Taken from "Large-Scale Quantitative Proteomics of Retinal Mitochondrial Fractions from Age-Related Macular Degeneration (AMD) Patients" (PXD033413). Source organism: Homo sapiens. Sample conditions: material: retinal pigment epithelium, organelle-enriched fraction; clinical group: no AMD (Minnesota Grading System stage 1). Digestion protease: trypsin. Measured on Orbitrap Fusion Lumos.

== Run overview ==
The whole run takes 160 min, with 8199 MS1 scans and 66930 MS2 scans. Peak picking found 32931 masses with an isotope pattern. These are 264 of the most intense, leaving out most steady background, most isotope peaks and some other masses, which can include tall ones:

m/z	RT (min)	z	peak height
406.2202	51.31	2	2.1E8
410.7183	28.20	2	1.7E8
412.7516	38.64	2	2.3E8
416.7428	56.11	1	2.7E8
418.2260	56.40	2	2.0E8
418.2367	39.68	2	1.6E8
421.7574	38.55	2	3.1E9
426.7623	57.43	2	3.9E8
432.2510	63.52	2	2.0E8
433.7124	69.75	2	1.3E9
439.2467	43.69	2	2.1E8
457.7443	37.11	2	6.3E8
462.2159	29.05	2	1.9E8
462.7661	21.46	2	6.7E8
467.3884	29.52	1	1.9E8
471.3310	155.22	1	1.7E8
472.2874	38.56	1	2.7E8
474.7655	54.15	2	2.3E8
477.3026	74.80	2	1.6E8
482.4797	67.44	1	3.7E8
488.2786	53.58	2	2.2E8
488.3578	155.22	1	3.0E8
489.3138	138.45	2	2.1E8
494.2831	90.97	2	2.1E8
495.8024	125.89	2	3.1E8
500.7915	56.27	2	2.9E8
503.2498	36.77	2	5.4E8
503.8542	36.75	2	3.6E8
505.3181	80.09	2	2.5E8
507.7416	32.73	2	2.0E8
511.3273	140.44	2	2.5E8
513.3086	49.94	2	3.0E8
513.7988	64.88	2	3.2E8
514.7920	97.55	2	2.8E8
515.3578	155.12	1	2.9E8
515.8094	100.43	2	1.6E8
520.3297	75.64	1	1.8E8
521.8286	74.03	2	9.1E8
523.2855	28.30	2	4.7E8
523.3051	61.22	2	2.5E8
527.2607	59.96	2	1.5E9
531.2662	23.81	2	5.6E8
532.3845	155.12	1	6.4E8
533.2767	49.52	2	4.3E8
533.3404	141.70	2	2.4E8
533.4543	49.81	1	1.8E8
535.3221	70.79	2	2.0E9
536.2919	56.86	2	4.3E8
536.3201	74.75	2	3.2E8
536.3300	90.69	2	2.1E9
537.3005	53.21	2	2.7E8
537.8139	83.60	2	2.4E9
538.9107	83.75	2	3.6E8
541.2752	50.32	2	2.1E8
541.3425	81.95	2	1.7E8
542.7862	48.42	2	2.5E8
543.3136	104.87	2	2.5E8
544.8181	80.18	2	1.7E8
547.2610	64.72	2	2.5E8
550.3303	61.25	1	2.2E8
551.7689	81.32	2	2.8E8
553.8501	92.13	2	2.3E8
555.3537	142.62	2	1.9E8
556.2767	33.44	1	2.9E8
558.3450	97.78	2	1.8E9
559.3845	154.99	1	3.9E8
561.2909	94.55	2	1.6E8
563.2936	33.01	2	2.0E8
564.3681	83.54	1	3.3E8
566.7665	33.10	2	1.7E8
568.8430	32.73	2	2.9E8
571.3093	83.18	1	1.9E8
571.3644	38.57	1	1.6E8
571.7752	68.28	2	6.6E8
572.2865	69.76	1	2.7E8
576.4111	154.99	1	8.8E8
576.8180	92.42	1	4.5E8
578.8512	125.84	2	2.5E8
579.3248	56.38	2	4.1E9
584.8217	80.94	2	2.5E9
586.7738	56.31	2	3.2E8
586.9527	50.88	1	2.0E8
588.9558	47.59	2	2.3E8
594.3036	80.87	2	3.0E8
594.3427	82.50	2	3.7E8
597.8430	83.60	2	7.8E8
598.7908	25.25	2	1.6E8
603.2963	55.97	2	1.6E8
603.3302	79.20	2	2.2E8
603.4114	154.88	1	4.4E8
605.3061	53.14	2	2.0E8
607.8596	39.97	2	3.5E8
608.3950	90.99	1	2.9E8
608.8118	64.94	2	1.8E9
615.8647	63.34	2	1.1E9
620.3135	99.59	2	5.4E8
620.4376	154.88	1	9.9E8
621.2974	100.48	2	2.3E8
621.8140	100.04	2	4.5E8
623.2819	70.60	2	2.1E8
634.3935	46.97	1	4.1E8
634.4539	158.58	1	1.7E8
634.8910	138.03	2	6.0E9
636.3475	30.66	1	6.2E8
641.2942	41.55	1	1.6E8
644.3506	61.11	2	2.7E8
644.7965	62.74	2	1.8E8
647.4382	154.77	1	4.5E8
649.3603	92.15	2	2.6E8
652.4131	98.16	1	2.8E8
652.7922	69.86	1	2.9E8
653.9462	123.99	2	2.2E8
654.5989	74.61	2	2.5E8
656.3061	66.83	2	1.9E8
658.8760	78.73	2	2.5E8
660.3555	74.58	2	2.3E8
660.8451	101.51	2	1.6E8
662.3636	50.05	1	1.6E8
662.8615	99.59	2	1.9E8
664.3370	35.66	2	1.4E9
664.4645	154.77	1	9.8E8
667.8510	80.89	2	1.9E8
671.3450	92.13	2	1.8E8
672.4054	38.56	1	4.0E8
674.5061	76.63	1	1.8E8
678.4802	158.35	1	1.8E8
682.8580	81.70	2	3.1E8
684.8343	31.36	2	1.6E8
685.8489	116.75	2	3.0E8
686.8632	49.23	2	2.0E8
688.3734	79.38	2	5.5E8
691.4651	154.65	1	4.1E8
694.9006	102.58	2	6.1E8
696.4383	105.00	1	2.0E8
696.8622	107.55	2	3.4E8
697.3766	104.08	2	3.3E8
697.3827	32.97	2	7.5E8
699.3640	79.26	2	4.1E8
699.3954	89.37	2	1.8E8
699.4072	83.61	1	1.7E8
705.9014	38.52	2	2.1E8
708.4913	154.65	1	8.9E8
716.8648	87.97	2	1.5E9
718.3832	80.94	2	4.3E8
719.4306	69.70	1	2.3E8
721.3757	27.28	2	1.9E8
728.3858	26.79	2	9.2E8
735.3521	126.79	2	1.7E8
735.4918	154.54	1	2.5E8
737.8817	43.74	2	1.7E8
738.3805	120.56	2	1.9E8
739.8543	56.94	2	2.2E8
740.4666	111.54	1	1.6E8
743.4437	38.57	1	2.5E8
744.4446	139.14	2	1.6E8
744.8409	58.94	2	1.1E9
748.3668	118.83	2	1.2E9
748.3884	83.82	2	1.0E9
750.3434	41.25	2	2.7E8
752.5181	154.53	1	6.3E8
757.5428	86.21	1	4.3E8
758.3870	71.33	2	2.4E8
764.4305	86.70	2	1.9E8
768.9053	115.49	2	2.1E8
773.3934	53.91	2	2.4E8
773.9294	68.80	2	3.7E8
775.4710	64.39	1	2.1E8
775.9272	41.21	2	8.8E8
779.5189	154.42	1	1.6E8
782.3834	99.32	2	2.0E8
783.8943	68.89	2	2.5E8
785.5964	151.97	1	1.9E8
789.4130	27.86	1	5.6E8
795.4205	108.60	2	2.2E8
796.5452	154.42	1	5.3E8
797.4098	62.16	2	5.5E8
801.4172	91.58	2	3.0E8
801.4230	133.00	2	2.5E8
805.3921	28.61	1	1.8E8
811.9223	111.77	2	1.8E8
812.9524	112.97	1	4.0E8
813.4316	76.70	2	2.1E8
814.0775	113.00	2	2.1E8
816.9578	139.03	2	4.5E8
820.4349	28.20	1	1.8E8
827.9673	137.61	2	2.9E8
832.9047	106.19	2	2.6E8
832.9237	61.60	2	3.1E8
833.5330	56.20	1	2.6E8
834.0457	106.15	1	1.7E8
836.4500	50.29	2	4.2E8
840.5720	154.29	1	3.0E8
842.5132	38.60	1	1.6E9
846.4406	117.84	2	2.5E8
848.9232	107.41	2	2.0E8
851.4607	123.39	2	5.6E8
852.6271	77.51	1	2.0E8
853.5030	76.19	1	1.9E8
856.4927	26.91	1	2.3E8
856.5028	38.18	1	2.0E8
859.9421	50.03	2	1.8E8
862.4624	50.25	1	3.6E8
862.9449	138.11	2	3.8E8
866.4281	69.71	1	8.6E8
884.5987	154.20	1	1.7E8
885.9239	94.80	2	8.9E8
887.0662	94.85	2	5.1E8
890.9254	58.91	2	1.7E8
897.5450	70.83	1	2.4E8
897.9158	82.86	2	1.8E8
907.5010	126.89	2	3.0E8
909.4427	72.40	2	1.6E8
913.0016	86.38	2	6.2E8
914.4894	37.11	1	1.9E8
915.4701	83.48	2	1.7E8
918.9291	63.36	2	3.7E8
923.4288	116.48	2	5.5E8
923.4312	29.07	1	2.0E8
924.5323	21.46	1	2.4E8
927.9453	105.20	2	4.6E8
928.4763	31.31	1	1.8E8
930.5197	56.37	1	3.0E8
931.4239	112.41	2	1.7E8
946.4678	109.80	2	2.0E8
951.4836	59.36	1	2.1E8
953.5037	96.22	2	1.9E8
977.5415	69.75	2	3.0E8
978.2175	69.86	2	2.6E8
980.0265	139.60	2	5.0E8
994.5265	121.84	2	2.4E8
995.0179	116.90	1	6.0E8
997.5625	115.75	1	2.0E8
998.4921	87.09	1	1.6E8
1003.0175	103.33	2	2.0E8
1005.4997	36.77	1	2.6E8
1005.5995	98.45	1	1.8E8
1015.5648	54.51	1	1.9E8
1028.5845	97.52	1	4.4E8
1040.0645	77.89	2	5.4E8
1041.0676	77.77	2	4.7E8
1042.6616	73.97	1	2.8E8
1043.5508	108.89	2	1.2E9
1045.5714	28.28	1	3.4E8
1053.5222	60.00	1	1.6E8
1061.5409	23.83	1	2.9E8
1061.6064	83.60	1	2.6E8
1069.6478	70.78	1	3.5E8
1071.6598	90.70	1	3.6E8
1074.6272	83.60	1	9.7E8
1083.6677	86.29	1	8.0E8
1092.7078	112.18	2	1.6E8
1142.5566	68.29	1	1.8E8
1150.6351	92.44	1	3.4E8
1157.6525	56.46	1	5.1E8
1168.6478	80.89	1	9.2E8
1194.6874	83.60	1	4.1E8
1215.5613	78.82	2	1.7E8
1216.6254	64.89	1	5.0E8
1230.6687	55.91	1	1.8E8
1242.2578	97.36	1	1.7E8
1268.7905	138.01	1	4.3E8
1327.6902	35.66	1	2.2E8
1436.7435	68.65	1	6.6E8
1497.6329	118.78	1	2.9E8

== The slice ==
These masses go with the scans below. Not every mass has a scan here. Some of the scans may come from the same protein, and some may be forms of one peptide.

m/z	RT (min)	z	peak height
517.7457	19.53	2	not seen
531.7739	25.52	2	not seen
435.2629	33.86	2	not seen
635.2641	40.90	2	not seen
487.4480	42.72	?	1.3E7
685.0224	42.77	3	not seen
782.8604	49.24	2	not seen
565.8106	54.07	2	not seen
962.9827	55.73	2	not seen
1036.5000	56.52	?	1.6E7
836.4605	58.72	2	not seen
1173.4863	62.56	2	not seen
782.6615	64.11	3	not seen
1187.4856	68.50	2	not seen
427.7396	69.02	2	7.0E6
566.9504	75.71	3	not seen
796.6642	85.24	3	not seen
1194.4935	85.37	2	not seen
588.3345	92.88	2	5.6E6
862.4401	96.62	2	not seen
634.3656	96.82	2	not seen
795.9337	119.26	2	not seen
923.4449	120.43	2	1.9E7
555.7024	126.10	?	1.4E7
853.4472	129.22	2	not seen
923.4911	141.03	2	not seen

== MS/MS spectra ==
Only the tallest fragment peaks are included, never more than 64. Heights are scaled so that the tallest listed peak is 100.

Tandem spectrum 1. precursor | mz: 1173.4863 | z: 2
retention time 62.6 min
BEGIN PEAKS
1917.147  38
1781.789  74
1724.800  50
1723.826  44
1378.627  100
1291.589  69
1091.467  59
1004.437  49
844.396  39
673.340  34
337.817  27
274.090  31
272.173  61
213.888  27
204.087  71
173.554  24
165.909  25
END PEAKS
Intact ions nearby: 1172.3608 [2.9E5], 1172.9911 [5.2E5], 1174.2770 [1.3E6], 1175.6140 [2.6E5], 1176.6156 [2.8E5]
Fragment assignments: 1378.627 y13; 1291.589 y12; 272.173 y2; 1091.467 y10; 1004.437 y9; 844.396 y8; 673.340 y5
Hits:
#1 TGSC[+57.0215]C[+57.0215]GPTFSSLSC[+57.0215]GGGC[+57.0215]LQPR (probable, 90%)

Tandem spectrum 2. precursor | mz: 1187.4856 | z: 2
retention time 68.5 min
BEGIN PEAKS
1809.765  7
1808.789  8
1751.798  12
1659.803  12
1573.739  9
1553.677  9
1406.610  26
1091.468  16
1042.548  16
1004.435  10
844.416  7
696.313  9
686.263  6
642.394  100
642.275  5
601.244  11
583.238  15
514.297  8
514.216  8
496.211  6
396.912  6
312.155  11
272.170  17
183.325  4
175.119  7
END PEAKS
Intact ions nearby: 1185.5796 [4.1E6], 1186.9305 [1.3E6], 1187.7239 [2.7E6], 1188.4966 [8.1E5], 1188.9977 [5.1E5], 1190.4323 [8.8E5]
Fragment assignments: 1406.610 y13; 272.170 y2; 1091.468 y10; 1751.798 y16; 1004.435 y9; 1553.677 y14; 1808.789 y17; 175.119 y1; 844.416 y8
Hits:
#1 TGSC[+57.0215]C[+57.0215]GPTFS[+27.9949]SLSC[+57.0215]GGGC[+57.0215]LQPR (outside chance, 20%)
#2 TGSC[+57.0215]C[+57.0215]GPTFSS[+27.9949]LSC[+57.0215]GGGC[+57.0215]LQPR (outside chance, 20%)

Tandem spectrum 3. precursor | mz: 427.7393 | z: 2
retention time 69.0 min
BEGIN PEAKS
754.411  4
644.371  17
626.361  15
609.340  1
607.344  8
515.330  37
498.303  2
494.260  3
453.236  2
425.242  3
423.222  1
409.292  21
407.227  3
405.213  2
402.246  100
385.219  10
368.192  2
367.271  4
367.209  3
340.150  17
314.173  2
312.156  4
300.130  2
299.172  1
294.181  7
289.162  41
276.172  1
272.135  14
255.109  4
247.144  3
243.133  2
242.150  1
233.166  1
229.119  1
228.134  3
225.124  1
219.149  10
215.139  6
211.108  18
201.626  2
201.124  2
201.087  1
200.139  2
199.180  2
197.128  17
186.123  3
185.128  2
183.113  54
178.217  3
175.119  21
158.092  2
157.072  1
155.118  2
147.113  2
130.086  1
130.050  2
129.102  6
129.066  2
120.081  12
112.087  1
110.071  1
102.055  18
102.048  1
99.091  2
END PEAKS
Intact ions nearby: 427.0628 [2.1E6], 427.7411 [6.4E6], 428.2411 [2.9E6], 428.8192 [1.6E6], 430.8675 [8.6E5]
Fragment assignments: 402.246 y4; 183.113 a2; 289.162 y3; 515.330 y5; 175.119 y1; 211.108 b2; 102.055 Imm-E; 644.371 y6; 340.150 b3; 626.361 y6-H2O; 272.135 y3-NH3; 385.219 y4-NH3; 215.139 internal-EI-CO; 312.156 a3; 228.134 internal-LGG; 425.242 a4; 498.303 y5-NH3; 314.173 y6-NH3++; 158.092 y1-NH3; 243.133 internal-EI; 453.236 b4; 201.626 y4++; 201.124 internal-VE-CO; 112.087 Imm-R-NH3; 225.124 internal-EI-H2O; 229.119 internal-VE
Hits:
#1 [-17.0265]-QVEILGGR (secure, 99%)

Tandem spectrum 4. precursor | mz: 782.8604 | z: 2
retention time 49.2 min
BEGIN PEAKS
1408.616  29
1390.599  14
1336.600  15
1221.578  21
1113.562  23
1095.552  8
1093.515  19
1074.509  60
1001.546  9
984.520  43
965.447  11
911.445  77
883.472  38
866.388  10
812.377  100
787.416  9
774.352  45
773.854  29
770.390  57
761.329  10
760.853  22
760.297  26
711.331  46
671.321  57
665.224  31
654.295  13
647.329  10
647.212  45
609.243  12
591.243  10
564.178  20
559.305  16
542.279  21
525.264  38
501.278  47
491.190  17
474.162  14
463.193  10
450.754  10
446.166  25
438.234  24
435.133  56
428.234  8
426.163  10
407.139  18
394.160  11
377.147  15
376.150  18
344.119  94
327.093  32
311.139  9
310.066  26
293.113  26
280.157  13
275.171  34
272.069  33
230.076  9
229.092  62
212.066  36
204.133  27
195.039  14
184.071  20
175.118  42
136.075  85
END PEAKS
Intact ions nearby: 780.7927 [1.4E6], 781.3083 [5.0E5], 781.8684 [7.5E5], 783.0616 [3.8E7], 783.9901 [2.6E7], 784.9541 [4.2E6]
Fragment assignments: 136.075 Imm-Y; 229.092 internal-NN; 671.321 y5-NH3; 770.390 y6-NH3; 435.133 b3; 501.278 y8++; 774.352 precursor-NH3++; 647.212 b5-H2O; 984.520 y8-NH3; 175.118 y1; 883.472 y7-NH3; 272.069 b2; 665.224 b5; 773.854 precursor-H2O++; 293.113 internal-YE; 760.297 b6-H2O; 1113.562 y9-NH3; 542.279 y4-NH3; 564.178 b4; 376.150 internal-YET-H2O; 407.139 a3; 559.305 y4; 1390.599 b11; 394.160 internal-YET; 647.329 y10++; 450.754 y7++; 1001.546 y8; 787.416 y6; 428.234 y3-NH3
Hits:
#1 C[+57.0215]Q[-17.0265]YETLVENNRR (probable, 90%)

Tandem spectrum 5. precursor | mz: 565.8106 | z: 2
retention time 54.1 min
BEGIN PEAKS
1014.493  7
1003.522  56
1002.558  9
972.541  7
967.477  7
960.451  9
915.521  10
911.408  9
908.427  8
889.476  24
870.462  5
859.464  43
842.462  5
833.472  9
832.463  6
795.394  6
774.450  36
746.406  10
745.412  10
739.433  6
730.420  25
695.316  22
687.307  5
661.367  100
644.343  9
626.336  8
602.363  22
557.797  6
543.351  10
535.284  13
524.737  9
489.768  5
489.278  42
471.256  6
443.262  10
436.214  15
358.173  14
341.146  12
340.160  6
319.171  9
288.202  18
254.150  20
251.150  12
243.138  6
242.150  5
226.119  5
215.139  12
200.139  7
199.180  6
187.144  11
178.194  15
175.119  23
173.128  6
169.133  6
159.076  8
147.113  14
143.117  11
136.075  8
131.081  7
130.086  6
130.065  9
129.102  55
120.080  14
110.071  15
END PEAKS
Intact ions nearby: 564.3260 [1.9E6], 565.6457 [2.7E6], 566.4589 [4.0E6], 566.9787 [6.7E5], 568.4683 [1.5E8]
Fragment assignments: 859.464 y8; 489.278 y5; 730.420 y7; 175.119 y1; 602.363 y6; 254.150 b3-H2O; 319.171 y3; 159.076 b2; 131.081 a2; 972.541 y9
Hits:
#1 ASIEQLGLGSR (secure, 99%)

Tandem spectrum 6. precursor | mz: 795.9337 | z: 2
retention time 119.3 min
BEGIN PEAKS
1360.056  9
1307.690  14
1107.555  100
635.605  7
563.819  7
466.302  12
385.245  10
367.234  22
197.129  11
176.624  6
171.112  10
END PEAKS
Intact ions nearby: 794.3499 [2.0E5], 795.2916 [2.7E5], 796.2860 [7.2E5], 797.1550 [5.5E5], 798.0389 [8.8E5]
Fragment assignments: 1107.555 y9; 367.234 b4-H2O; 1307.690 y11; 466.302 b5-H2O; 197.129 internal-VP; 385.245 b4; 171.112 b2
Hits:
#1 AVITVPVFFNQAER (probable, 90%)

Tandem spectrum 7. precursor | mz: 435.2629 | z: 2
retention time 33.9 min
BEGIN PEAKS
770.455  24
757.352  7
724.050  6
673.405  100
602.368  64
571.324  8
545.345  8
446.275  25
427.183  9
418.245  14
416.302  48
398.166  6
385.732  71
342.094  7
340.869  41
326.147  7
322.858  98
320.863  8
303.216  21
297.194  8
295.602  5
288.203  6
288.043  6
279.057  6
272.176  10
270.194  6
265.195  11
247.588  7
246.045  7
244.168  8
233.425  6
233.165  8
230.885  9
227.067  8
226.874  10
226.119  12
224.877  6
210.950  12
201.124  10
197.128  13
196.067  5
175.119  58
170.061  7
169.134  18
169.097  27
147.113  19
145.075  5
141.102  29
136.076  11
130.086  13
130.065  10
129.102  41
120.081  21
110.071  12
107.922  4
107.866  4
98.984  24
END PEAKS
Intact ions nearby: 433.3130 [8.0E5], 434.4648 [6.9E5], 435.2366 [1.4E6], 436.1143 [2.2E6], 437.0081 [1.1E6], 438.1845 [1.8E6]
Fragment assignments: 673.405 y6; 385.732 y7++; 602.368 y5; 175.119 y1; 770.455 y7; 303.216 y2; 169.134 a2; 197.128 b2; 226.119 internal-PAG; 545.345 y4
Hits:
#1 VPAGLEKR (uncertain, 60%)
#2 VPAGVSLAR (outside chance, 30%)

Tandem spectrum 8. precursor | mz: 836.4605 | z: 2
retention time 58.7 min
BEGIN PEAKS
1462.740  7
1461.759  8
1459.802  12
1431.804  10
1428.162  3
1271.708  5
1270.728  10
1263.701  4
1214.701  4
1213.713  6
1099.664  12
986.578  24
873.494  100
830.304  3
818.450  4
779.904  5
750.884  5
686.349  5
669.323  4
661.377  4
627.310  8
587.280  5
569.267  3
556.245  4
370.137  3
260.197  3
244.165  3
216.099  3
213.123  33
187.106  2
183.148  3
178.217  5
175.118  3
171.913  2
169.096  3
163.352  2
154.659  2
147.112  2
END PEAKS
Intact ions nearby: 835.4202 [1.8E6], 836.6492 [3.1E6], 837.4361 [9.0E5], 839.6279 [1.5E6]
Fragment assignments: 873.494 y9; 213.123 y2; 986.578 y10; 1099.664 y11; 1459.802 b15; 1270.728 y13; 1431.804 a15; 1213.713 y12; 686.349 b7; 669.323 b7-NH3; 216.099 internal-SQ; 169.096 b2-H2O; 187.106 b2
Hits:
#1 VSSQGNLIPARPAPAPP (probable, 90%)

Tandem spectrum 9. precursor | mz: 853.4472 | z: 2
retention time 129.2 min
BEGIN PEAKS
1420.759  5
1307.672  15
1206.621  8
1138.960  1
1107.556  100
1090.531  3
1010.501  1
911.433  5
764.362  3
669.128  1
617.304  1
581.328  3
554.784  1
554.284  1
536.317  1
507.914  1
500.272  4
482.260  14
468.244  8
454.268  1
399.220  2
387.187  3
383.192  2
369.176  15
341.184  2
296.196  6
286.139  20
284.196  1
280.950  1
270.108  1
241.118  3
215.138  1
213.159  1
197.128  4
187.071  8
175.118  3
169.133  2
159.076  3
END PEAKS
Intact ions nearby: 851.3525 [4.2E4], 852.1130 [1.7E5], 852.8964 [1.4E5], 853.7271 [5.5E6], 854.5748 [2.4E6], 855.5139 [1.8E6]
Compared with scan 6, the neutral mass is about 115.03 Da heavier. Recurring here: that scan's y9 and y11. Moved by the same mass: scan 6's b2 to 286.139 (b3 here), b4 to 500.272 (b5 here).
Fragment assignments: 1107.556 y9; 286.139 b3; 1307.672 y11; 482.260 b5-H2O; 187.071 b2; 1206.621 y10; 296.196 internal-VPV; 911.433 y7; 1420.759 y12; 197.128 internal-VP; 500.272 b5; 159.076 a2; 581.328 b6-H2O; 175.118 y1; 1090.531 y9-NH3; 764.362 y6; 169.133 internal-VP-CO; 399.220 b4; 1010.501 y8; 554.784 y9++ 13C; 215.138 internal-IT; 284.196 internal-AVI; 554.284 y9++; 617.304 y5; 213.159 internal-VI
Hits:
#1 DAVITVPVFFNQAER (secure, 99%)

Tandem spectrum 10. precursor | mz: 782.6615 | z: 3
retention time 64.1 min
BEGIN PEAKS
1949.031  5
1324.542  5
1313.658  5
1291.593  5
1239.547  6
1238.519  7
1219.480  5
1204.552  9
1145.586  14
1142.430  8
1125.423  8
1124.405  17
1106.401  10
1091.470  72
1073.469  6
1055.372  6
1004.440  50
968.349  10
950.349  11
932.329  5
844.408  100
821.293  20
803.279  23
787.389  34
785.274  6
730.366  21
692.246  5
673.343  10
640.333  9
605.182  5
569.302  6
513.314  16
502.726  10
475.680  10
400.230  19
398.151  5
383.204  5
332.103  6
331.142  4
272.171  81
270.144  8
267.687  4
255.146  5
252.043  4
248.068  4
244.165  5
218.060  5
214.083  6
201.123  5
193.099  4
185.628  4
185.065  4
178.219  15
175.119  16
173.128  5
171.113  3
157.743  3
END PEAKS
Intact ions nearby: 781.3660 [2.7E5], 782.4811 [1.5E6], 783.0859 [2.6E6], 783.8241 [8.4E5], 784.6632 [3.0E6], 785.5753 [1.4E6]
Same neutral mass as scan 1, at another charge, but 2 min later. The peaks in common include that scan's y2, y5, y8, y9, y10 and y12.
Fragment assignments: 844.408 y8; 272.171 y2; 1091.470 y10; 1004.440 y9; 787.389 y7; 803.279 b8-H2O; 730.366 y6; 821.293 b8; 400.230 y3; 1124.405 b11-H2O; 175.119 y1; 513.314 y4; 950.349 b9-H2O; 968.349 b9; 502.726 y9++; 673.343 y5; 1204.552 y11; 1142.430 b11; 332.103 internal-C[+57.0215]GGG; 1073.469 y10-H2O; 173.128 internal-SL-CO; 201.123 internal-SL; 1324.542 b13-H2O; 255.146 y2-NH3; 1291.593 y12; 218.060 internal-C[+57.0215]G; 605.182 b6-H2O; 383.204 y3-NH3; 248.068 internal-SC[+57.0215]; 331.142 internal-GC[+57.0215]L
Hits:
#1 TGSC[+57.0215]C[+57.0215]GPTFSSLSC[+57.0215]GGGC[+57.0215]LQPR (secure, 99%)

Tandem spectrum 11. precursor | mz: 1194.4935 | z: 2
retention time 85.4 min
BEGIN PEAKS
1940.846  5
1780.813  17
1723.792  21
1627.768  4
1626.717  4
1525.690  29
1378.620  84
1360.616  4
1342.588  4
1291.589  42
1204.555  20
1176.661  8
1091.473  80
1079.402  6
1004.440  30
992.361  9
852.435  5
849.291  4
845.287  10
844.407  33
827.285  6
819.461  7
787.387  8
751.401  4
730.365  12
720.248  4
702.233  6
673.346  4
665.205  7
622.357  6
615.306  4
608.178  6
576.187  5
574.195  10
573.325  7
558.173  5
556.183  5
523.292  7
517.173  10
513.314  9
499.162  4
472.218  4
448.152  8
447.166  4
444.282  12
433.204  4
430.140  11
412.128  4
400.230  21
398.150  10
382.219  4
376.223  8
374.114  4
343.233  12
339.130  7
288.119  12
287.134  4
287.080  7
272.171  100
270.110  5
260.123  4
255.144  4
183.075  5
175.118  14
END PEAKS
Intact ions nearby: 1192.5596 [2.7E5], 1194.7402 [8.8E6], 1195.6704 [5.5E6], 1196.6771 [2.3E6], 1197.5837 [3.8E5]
Compared with scan 10, the neutral mass is about 42.01 Da heavier. The peaks in common include scan 10's y5, y6, y7, y8, y9, y10, y11 and y12.
Fragment assignments: 272.171 y2; 1378.620 y13; 1091.473 y10; 1291.589 y12; 844.407 y8; 1004.440 y9; 1525.690 y14; 400.230 y3; 1723.792 y16; 1204.555 y11; 1780.813 y17; 175.118 y1; 288.119 b3; 730.365 y6; 430.140 b4-H2O; 845.287 b8-H2O; 992.361 b9-H2O; 513.314 y4; 448.152 b4; 787.387 y7; 665.205 b6; 608.178 b5; 1079.402 b10-H2O; 183.075 b2-H2O; 270.110 b3-H2O; 1940.846 y18; 255.144 y2-NH3; 673.346 y5; 1360.616 y13-H2O; 260.123 a3; 382.219 y3-H2O
Hits:
#1 [+42.0106]-TGSC[+57.0215]C[+57.0215]GPTFSSLSC[+57.0215]GGGC[+57.0215]LQPR (secure, 99%)

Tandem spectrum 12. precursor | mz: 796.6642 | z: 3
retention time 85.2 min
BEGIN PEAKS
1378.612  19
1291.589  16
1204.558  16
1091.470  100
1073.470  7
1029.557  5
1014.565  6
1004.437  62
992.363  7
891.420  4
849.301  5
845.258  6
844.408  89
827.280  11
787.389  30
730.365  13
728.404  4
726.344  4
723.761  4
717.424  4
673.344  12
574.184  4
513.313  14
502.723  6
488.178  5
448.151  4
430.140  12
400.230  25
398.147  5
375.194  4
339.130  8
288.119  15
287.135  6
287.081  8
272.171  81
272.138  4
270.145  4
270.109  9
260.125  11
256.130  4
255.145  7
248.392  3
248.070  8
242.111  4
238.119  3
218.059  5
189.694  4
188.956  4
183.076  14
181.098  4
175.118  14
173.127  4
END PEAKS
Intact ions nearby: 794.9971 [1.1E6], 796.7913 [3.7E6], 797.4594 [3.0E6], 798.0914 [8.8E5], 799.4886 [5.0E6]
The same neutral mass as scan 11, at another charge and at about the same time. Recurring here: that scan's y6, y7, y8, y9, y10, y11, y12 and y13.
Fragment assignments: 1091.470 y10; 844.408 y8; 272.171 y2; 1004.437 y9; 787.389 y7; 400.230 y3; 1378.612 y13; 1291.589 y12; 1204.558 y11; 288.119 b3; 175.118 y1; 513.313 y4; 183.076 b2-H2O; 730.365 y6; 430.140 b4-H2O; 673.344 y5; 260.125 a3; 270.109 b3-H2O; 248.070 internal-SC[+57.0215]; 992.363 b9-H2O; 255.145 y2-NH3; 502.723 y9++; 218.059 internal-C[+57.0215]G; 448.151 b4; 256.130 internal-GPT; 238.119 internal-GPT-H2O
Hits:
#1 [+42.0106]-TGSC[+57.0215]C[+57.0215]GPTFSSLSC[+57.0215]GGGC[+57.0215]LQPR (secure, 99%)

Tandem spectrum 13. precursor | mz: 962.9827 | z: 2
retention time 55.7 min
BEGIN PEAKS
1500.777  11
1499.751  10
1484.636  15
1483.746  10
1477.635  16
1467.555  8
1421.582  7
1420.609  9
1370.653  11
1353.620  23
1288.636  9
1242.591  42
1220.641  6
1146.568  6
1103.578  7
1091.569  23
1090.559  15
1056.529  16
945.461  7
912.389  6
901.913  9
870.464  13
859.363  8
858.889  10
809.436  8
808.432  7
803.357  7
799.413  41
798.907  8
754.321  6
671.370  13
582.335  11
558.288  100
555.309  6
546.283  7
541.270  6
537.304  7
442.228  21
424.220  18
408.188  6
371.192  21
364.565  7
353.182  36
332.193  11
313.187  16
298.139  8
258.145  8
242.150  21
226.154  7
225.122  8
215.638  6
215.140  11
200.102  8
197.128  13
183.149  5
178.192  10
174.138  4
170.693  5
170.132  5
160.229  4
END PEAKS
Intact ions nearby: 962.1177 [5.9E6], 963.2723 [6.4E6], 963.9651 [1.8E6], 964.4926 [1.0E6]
Fragment assignments: 558.288 y5; 1242.591 y12; 353.182 b3-H2O; 1353.620 y13-NH3; 371.192 b3; 242.150 internal-LQ; 442.228 b4; 424.220 b4-H2O; 313.187 internal-LQA; 1056.529 y10; 671.370 y6; 870.464 y8; 215.140 a2; 1370.653 y13; 332.193 y3; 1483.746 y14; 200.102 internal-QA; 258.145 y2-NH3; 225.122 b2-H2O; 537.304 b5-H2O; 555.309 b5
Hits:
#1 ELQALQGEGEAQLPEGQK (secure, 99%)

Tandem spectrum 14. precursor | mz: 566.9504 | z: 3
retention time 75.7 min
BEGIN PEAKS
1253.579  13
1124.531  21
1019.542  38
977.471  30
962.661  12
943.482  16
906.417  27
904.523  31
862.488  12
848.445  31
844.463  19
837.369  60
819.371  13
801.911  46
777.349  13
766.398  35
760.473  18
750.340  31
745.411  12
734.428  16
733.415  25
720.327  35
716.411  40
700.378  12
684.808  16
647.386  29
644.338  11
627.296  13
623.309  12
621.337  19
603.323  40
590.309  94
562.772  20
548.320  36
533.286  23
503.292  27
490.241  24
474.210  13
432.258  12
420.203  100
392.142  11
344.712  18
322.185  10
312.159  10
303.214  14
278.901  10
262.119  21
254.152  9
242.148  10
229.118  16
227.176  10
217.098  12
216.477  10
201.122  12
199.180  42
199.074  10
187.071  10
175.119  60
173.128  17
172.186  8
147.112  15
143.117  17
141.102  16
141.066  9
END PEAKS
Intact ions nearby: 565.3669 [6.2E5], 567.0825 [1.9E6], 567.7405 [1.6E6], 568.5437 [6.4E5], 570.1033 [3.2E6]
Fragment assignments: 420.203 y4; 590.309 y6; 837.369 y8; 175.119 y1; 603.323 b6-H2O; 716.411 b7-H2O; 750.340 y7; 490.241 b5-H2O; 533.286 y5; 621.337 b6; 844.463 b8-H2O; 734.428 b7; 474.210 y9-H2O++; 819.371 y8-H2O; 862.488 b8; 187.071 b2; 242.148 internal-GLA
Hits:
#1 EGLAHLIQSC[+57.0215]GLGGMR (secure, 99%)
Another precursor seems to contribute: FNADEFEDMVAEKR/3 at m/z 567.59, with 262.119 b2; 303.214 y2; 432.258 y3; 503.292 y4; 977.471 y8; 1253.579 y10

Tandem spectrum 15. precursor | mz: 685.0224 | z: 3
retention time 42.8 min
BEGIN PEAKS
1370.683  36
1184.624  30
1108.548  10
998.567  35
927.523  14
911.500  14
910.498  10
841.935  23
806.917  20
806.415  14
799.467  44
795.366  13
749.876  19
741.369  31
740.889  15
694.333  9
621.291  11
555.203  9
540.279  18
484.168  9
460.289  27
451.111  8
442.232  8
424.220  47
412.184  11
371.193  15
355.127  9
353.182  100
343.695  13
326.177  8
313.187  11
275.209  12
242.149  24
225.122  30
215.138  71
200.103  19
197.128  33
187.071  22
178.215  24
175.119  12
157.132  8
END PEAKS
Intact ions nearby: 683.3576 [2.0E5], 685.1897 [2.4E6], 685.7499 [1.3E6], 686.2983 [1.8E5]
Compared with scan 13, this peptide measures about 128.09 Da heavier. The peaks in common include that scan's b3 and b4. Shifted by that mass: that scan's y3 to 460.289 (y4 here), y6 to 799.467 (y7 here), y8 to 998.567 (y9 here), y10 to 1184.624 (y11 here), y12 to 1370.683 (y13 here).
Fragment assignments: 353.182 b3-H2O; 215.138 a2; 424.220 b4-H2O; 799.467 y7; 1370.683 y13; 998.567 y9; 741.369 y14-NH3++; 225.122 b2-H2O; 1184.624 y11; 460.289 y4; 242.149 internal-LQ; 841.935 y16++; 187.071 internal-GE; 806.917 y15++ 13C; 749.876 y14++; 200.103 internal-QA; 540.279 internal-PEGQK; 371.193 b3; 927.523 y8; 806.415 y15++; 343.695 y6++; 275.209 y2; 313.187 internal-LQA; 412.184 internal-PEGQ; 910.498 y8-NH3; 1108.548 b11-H2O; 442.232 b4
Hits:
#1 ELQALQGEGEAQLPEGQKK (secure, 99%)

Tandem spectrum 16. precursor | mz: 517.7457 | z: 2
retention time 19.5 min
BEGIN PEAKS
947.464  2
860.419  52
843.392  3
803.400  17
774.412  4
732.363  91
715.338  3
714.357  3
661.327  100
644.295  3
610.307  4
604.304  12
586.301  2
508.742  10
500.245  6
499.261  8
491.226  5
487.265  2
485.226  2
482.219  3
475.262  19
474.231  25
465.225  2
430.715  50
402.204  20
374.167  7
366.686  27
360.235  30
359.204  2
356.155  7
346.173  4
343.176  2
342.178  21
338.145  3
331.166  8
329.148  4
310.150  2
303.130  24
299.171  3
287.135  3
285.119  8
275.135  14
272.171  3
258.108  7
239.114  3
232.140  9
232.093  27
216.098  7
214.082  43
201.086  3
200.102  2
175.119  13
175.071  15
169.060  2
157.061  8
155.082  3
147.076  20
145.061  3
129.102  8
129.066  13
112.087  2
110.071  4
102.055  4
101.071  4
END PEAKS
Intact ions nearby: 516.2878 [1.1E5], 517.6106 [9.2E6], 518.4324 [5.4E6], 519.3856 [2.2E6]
Fragment assignments: 661.327 y6; 732.363 y7; 860.419 y9; 430.715 y9++; 214.082 b3-H2O; 360.235 y3; 366.686 y7++; 232.093 b3; 474.231 y10++; 303.130 b4; 402.204 y8++; 147.076 a2; 475.262 y4; 803.400 y8; 175.071 b2; 275.135 a4; 129.066 internal-GA; 175.119 y1; 604.304 y5; 508.742 precursor-H2O++; 232.140 y2; 285.119 b4-H2O; 157.061 b2-H2O; 331.166 y6++; 258.108 internal-AGE; 374.167 b5; 216.098 internal-SGA; 356.155 b5-H2O; 102.055 Imm-E; 346.173 a5; 101.071 internal-GA-CO; 329.148 internal-AAGE; 145.061 internal-SG; 714.357 y7-H2O; 843.392 y9-NH3; 644.295 y6-NH3; 715.338 y7-NH3; 287.135 internal-SGAA; 465.225 y10-H2O++; 112.087 Imm-R-NH3; 200.102 internal-GAA
Hits:
#1 SSGAAGEDKGR (secure, 99%)

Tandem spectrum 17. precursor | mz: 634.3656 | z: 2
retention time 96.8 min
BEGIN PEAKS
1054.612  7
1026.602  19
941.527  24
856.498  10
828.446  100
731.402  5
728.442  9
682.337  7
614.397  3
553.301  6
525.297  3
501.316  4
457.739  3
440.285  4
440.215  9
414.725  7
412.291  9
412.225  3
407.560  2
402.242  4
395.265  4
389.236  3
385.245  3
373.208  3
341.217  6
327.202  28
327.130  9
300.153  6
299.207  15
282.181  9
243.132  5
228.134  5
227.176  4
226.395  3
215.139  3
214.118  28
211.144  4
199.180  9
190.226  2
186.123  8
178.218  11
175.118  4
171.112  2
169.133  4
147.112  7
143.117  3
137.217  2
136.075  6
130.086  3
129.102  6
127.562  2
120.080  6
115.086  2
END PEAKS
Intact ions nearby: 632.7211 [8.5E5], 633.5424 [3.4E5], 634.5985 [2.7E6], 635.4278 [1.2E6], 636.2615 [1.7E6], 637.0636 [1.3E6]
Fragment assignments: 828.446 y7; 214.118 b3; 327.202 b4; 941.527 y8; 299.207 a4; 199.180 internal-LL-CO; 412.291 a5; 440.215 internal-LPND; 327.130 internal-PND; 186.123 a3; 682.337 internal-PNDLLE; 147.112 y1; 414.725 y7++; 1054.612 y9; 129.102 y1-H2O; 440.285 b5; 211.144 internal-LP; 227.176 internal-LL; 389.236 y3; 130.086 y1-NH3
Hits:
#1 GGVLLPNDLLEK (secure, 99%)
Another precursor seems to contribute: IEGLQNLVNLR/2 at m/z 634.87, with 175.118 y1; 243.132 b2; 300.153 b3; 402.242 y3; 501.316 y4; 614.397 y5; 728.442 y6; 856.498 y7; 1026.602 y9

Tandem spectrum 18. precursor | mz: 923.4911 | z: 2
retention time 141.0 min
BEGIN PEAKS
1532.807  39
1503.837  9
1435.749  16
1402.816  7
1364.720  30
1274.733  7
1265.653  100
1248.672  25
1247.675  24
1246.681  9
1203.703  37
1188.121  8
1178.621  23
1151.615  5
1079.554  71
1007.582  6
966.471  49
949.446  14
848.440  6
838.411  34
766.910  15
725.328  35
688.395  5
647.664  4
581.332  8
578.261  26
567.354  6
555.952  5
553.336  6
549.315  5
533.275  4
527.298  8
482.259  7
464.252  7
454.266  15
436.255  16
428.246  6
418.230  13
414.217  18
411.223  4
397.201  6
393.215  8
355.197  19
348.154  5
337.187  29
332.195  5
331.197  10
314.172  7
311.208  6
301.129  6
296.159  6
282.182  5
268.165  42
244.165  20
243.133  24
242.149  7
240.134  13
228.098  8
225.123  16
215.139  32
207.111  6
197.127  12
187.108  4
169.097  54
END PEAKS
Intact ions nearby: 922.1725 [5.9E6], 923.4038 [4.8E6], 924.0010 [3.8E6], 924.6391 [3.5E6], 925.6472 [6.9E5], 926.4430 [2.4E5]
Fragment assignments: 1265.653 y11; 1079.554 y9; 169.097 internal-AP; 966.471 y8; 268.165 internal-PAV; 1532.807 y14; 725.328 y6; 838.411 y7; 215.139 a2; 1364.720 y12; 578.261 y5; 243.133 b2; 1178.621 y10; 244.165 y2; 355.197 internal-PAVS; 1435.749 y13; 225.123 b2-H2O; 766.910 y14++; 454.266 a5; 949.446 y8-NH3; 240.134 internal-APA; 418.230 y4; 331.197 y3; 393.215 b4-H2O; 581.332 b6; 242.149 internal-LQ; 482.259 b5; 464.252 b5-H2O; 314.172 b3; 553.336 a6; 296.159 b3-H2O; 282.182 internal-LAP; 411.223 b4; 187.108 internal-VS
Hits:
#1 ELAPAVSVLQLFC[+57.0215]SSPK (secure, 99%)

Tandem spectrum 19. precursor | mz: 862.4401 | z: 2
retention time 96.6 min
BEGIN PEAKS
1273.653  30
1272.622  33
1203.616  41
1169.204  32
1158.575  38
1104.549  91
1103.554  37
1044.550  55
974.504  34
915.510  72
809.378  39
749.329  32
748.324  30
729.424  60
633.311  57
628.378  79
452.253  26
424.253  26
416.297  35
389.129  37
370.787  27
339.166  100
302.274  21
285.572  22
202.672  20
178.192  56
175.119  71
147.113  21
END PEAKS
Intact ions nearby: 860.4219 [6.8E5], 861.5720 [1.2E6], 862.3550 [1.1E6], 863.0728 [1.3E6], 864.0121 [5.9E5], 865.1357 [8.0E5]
Fragment assignments: 339.166 b3; 628.378 y5; 915.510 y7; 175.119 y1; 729.424 y6; 1044.550 y8; 809.378 b7; 416.297 y3; 1272.622 y10; 452.253 b4; 424.253 a4
Hits:
#1 [-17.0265]-QLNLNNEWTPDKLR (secure, 99%)
Another precursor seems to contribute: DSADMVELLDGYTHR/2 at m/z 861.39, with 389.129 b4; 633.311 y5; 974.504 y8; 1103.554 y9

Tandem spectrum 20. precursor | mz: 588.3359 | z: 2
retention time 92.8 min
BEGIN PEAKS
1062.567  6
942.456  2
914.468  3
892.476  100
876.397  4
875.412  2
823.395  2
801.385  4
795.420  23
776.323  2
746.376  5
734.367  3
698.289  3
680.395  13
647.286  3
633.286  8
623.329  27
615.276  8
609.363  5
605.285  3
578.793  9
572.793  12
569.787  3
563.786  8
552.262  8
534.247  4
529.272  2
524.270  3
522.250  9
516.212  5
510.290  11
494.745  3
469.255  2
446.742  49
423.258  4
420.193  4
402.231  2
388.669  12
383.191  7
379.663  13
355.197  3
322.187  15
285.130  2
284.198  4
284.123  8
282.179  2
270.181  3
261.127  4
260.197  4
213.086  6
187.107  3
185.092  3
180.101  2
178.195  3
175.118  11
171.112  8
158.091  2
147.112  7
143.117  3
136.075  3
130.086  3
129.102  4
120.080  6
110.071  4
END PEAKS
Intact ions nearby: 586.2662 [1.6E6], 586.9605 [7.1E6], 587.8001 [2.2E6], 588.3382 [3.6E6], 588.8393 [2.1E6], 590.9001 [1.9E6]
Fragment assignments: 892.476 y8; 446.742 y8++; 795.420 y7; 680.395 y6; 510.290 y4; 171.112 b2; 633.286 internal-PDAVSY; 284.123 internal-PDA; 147.112 y1; 383.191 internal-GIPD; 213.086 internal-PD; 1062.567 y10; 609.363 y5; 129.102 y1-H2O; 260.197 y2; 423.258 y3; 284.198 b3; 185.092 internal-PD-CO; 136.075 Imm-Y; 143.117 a2; 130.086 y1-NH3; 187.107 internal-VS
Hits:
#1 LGIPDAVSYIK (secure, 99%)

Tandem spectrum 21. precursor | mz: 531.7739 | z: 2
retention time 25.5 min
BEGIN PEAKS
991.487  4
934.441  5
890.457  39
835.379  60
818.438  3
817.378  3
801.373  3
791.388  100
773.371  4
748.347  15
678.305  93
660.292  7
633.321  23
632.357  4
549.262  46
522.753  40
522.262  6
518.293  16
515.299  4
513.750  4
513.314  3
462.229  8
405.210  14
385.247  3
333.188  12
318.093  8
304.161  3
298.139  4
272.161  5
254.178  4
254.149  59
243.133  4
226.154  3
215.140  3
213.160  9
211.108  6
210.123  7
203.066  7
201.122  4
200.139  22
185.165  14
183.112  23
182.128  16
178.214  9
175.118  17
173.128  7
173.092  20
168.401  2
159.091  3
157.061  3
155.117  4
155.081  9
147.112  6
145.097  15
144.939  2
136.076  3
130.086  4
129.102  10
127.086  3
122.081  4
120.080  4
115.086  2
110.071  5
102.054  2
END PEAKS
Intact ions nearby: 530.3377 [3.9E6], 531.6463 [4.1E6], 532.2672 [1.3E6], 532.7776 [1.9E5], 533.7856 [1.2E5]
Fragment assignments: 791.388 y7; 678.305 y6; 254.149 b3-H2O; 549.262 y5; 890.457 y8; 183.112 internal-TV-H2O; 173.092 b2; 175.118 y1; 145.097 a2; 185.165 internal-VL-CO; 333.188 y3; 155.081 b2-H2O; 213.160 internal-VL; 462.229 y4; 660.292 y6-H2O; 173.128 internal-TV-CO; 272.161 b3; 243.133 internal-LE; 773.371 y7-H2O; 201.122 internal-TV; 385.247 b4; 215.140 internal-LE-CO; 102.054 Imm-E
Hits:
#1 ATVLESEGTR (secure, 99%)
Another precursor seems to contribute: QVSDDLTER/2 at m/z 531.76, with 304.161 y2; 405.210 y3; 518.293 y4; 633.321 y5; 748.347 y6; 835.379 y7; 934.441 y8

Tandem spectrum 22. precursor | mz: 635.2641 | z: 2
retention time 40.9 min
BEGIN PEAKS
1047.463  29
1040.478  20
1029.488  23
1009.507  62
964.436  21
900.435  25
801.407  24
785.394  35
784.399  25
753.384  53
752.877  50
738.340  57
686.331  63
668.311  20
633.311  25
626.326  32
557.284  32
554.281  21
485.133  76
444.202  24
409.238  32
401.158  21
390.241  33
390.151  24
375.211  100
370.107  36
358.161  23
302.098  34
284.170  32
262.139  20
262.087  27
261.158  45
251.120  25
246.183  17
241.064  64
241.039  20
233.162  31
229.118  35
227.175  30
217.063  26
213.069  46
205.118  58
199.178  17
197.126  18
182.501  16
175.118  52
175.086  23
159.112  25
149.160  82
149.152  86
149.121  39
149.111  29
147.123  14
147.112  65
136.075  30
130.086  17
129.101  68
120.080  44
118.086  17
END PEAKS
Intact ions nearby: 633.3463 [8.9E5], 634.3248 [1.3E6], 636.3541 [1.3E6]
Fragment assignments: 485.133 b4; 129.101 y1-H2O; 147.112 y1; 241.064 b2; 686.331 y5; 213.069 a2; 370.107 b3; 785.394 y6; 557.284 y4; 284.170 y2; 900.435 y7; 444.202 y3; 668.311 y5-H2O; 130.086 y1-NH3
Hits:
#1 C[+39.9949]PEDVELC[+57.0215]HK (favoured, 75%)

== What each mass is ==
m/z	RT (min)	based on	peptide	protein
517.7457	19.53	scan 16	SSGAAGEDKGR	LRAT
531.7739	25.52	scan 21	ATVLESEGTR	STOML2
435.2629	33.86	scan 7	VPAGLEKR (uncertain)	-
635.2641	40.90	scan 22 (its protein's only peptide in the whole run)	C[+39.9949]PEDVELC[+57.0215]HK (uncertain)	NARS2, if the peptide is right (rests on one peptide)
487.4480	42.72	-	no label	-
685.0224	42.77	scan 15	ELQALQGEGEAQLPEGQKK	MYO7A
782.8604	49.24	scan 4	C[+57.0215]Q[-17.0265]YETLVENNRR	KRT35 (or a close relative), a contaminant
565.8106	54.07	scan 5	ASIEQLGLGSR	LARGE2
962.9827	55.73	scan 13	ELQALQGEGEAQLPEGQK	MYO7A
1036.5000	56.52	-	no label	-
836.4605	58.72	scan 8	VSSQGNLIPARPAPAPP	ADAM9
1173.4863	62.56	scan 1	TGSC[+57.0215]C[+57.0215]GPTFSSLSC[+57.0215]GGGC[+57.0215]LQPR	-
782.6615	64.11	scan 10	TGSC[+57.0215]C[+57.0215]GPTFSSLSC[+57.0215]GGGC[+57.0215]LQPR	-
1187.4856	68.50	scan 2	TGSC[+57.0215]C[+57.0215]GPTFS[+27.9949]SLSC[+57.0215]GGGC[+57.0215]LQPR (only a guess)	-
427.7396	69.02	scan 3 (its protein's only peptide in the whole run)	[-17.0265]-QVEILGGR	FAM186B (rests on one peptide)
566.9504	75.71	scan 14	EGLAHLIQSC[+57.0215]GLGGMR	SLC12A4
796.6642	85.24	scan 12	[+42.0106]-TGSC[+57.0215]C[+57.0215]GPTFSSLSC[+57.0215]GGGC[+57.0215]LQPR	-
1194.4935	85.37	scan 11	[+42.0106]-TGSC[+57.0215]C[+57.0215]GPTFSSLSC[+57.0215]GGGC[+57.0215]LQPR	-
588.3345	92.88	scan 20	LGIPDAVSYIK	UFL1
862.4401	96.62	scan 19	[-17.0265]-QLNLNNEWTPDKLR	LRRC8C
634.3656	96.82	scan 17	GGVLLPNDLLEK	AKAP6
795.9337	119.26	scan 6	AVITVPVFFNQAER	HYOU1
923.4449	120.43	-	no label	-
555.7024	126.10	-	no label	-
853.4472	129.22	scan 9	DAVITVPVFFNQAER	HYOU1
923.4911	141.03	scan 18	ELAPAVSVLQLFC[+57.0215]SSPK	COPG1 (or a close relative)

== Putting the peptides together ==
- Scans 6 and 9: 2 peptides of Hypoxia up-regulated protein 1 (HYOU1, Q9Y4L1). These scans cover residues 171-185 of its 999 residues.
- Scans 13 and 15: 2 peptides of Unconventional myosin-VIIa (MYO7A, Q13402). These scans cover residues 1086-1104 of its 2215 residues.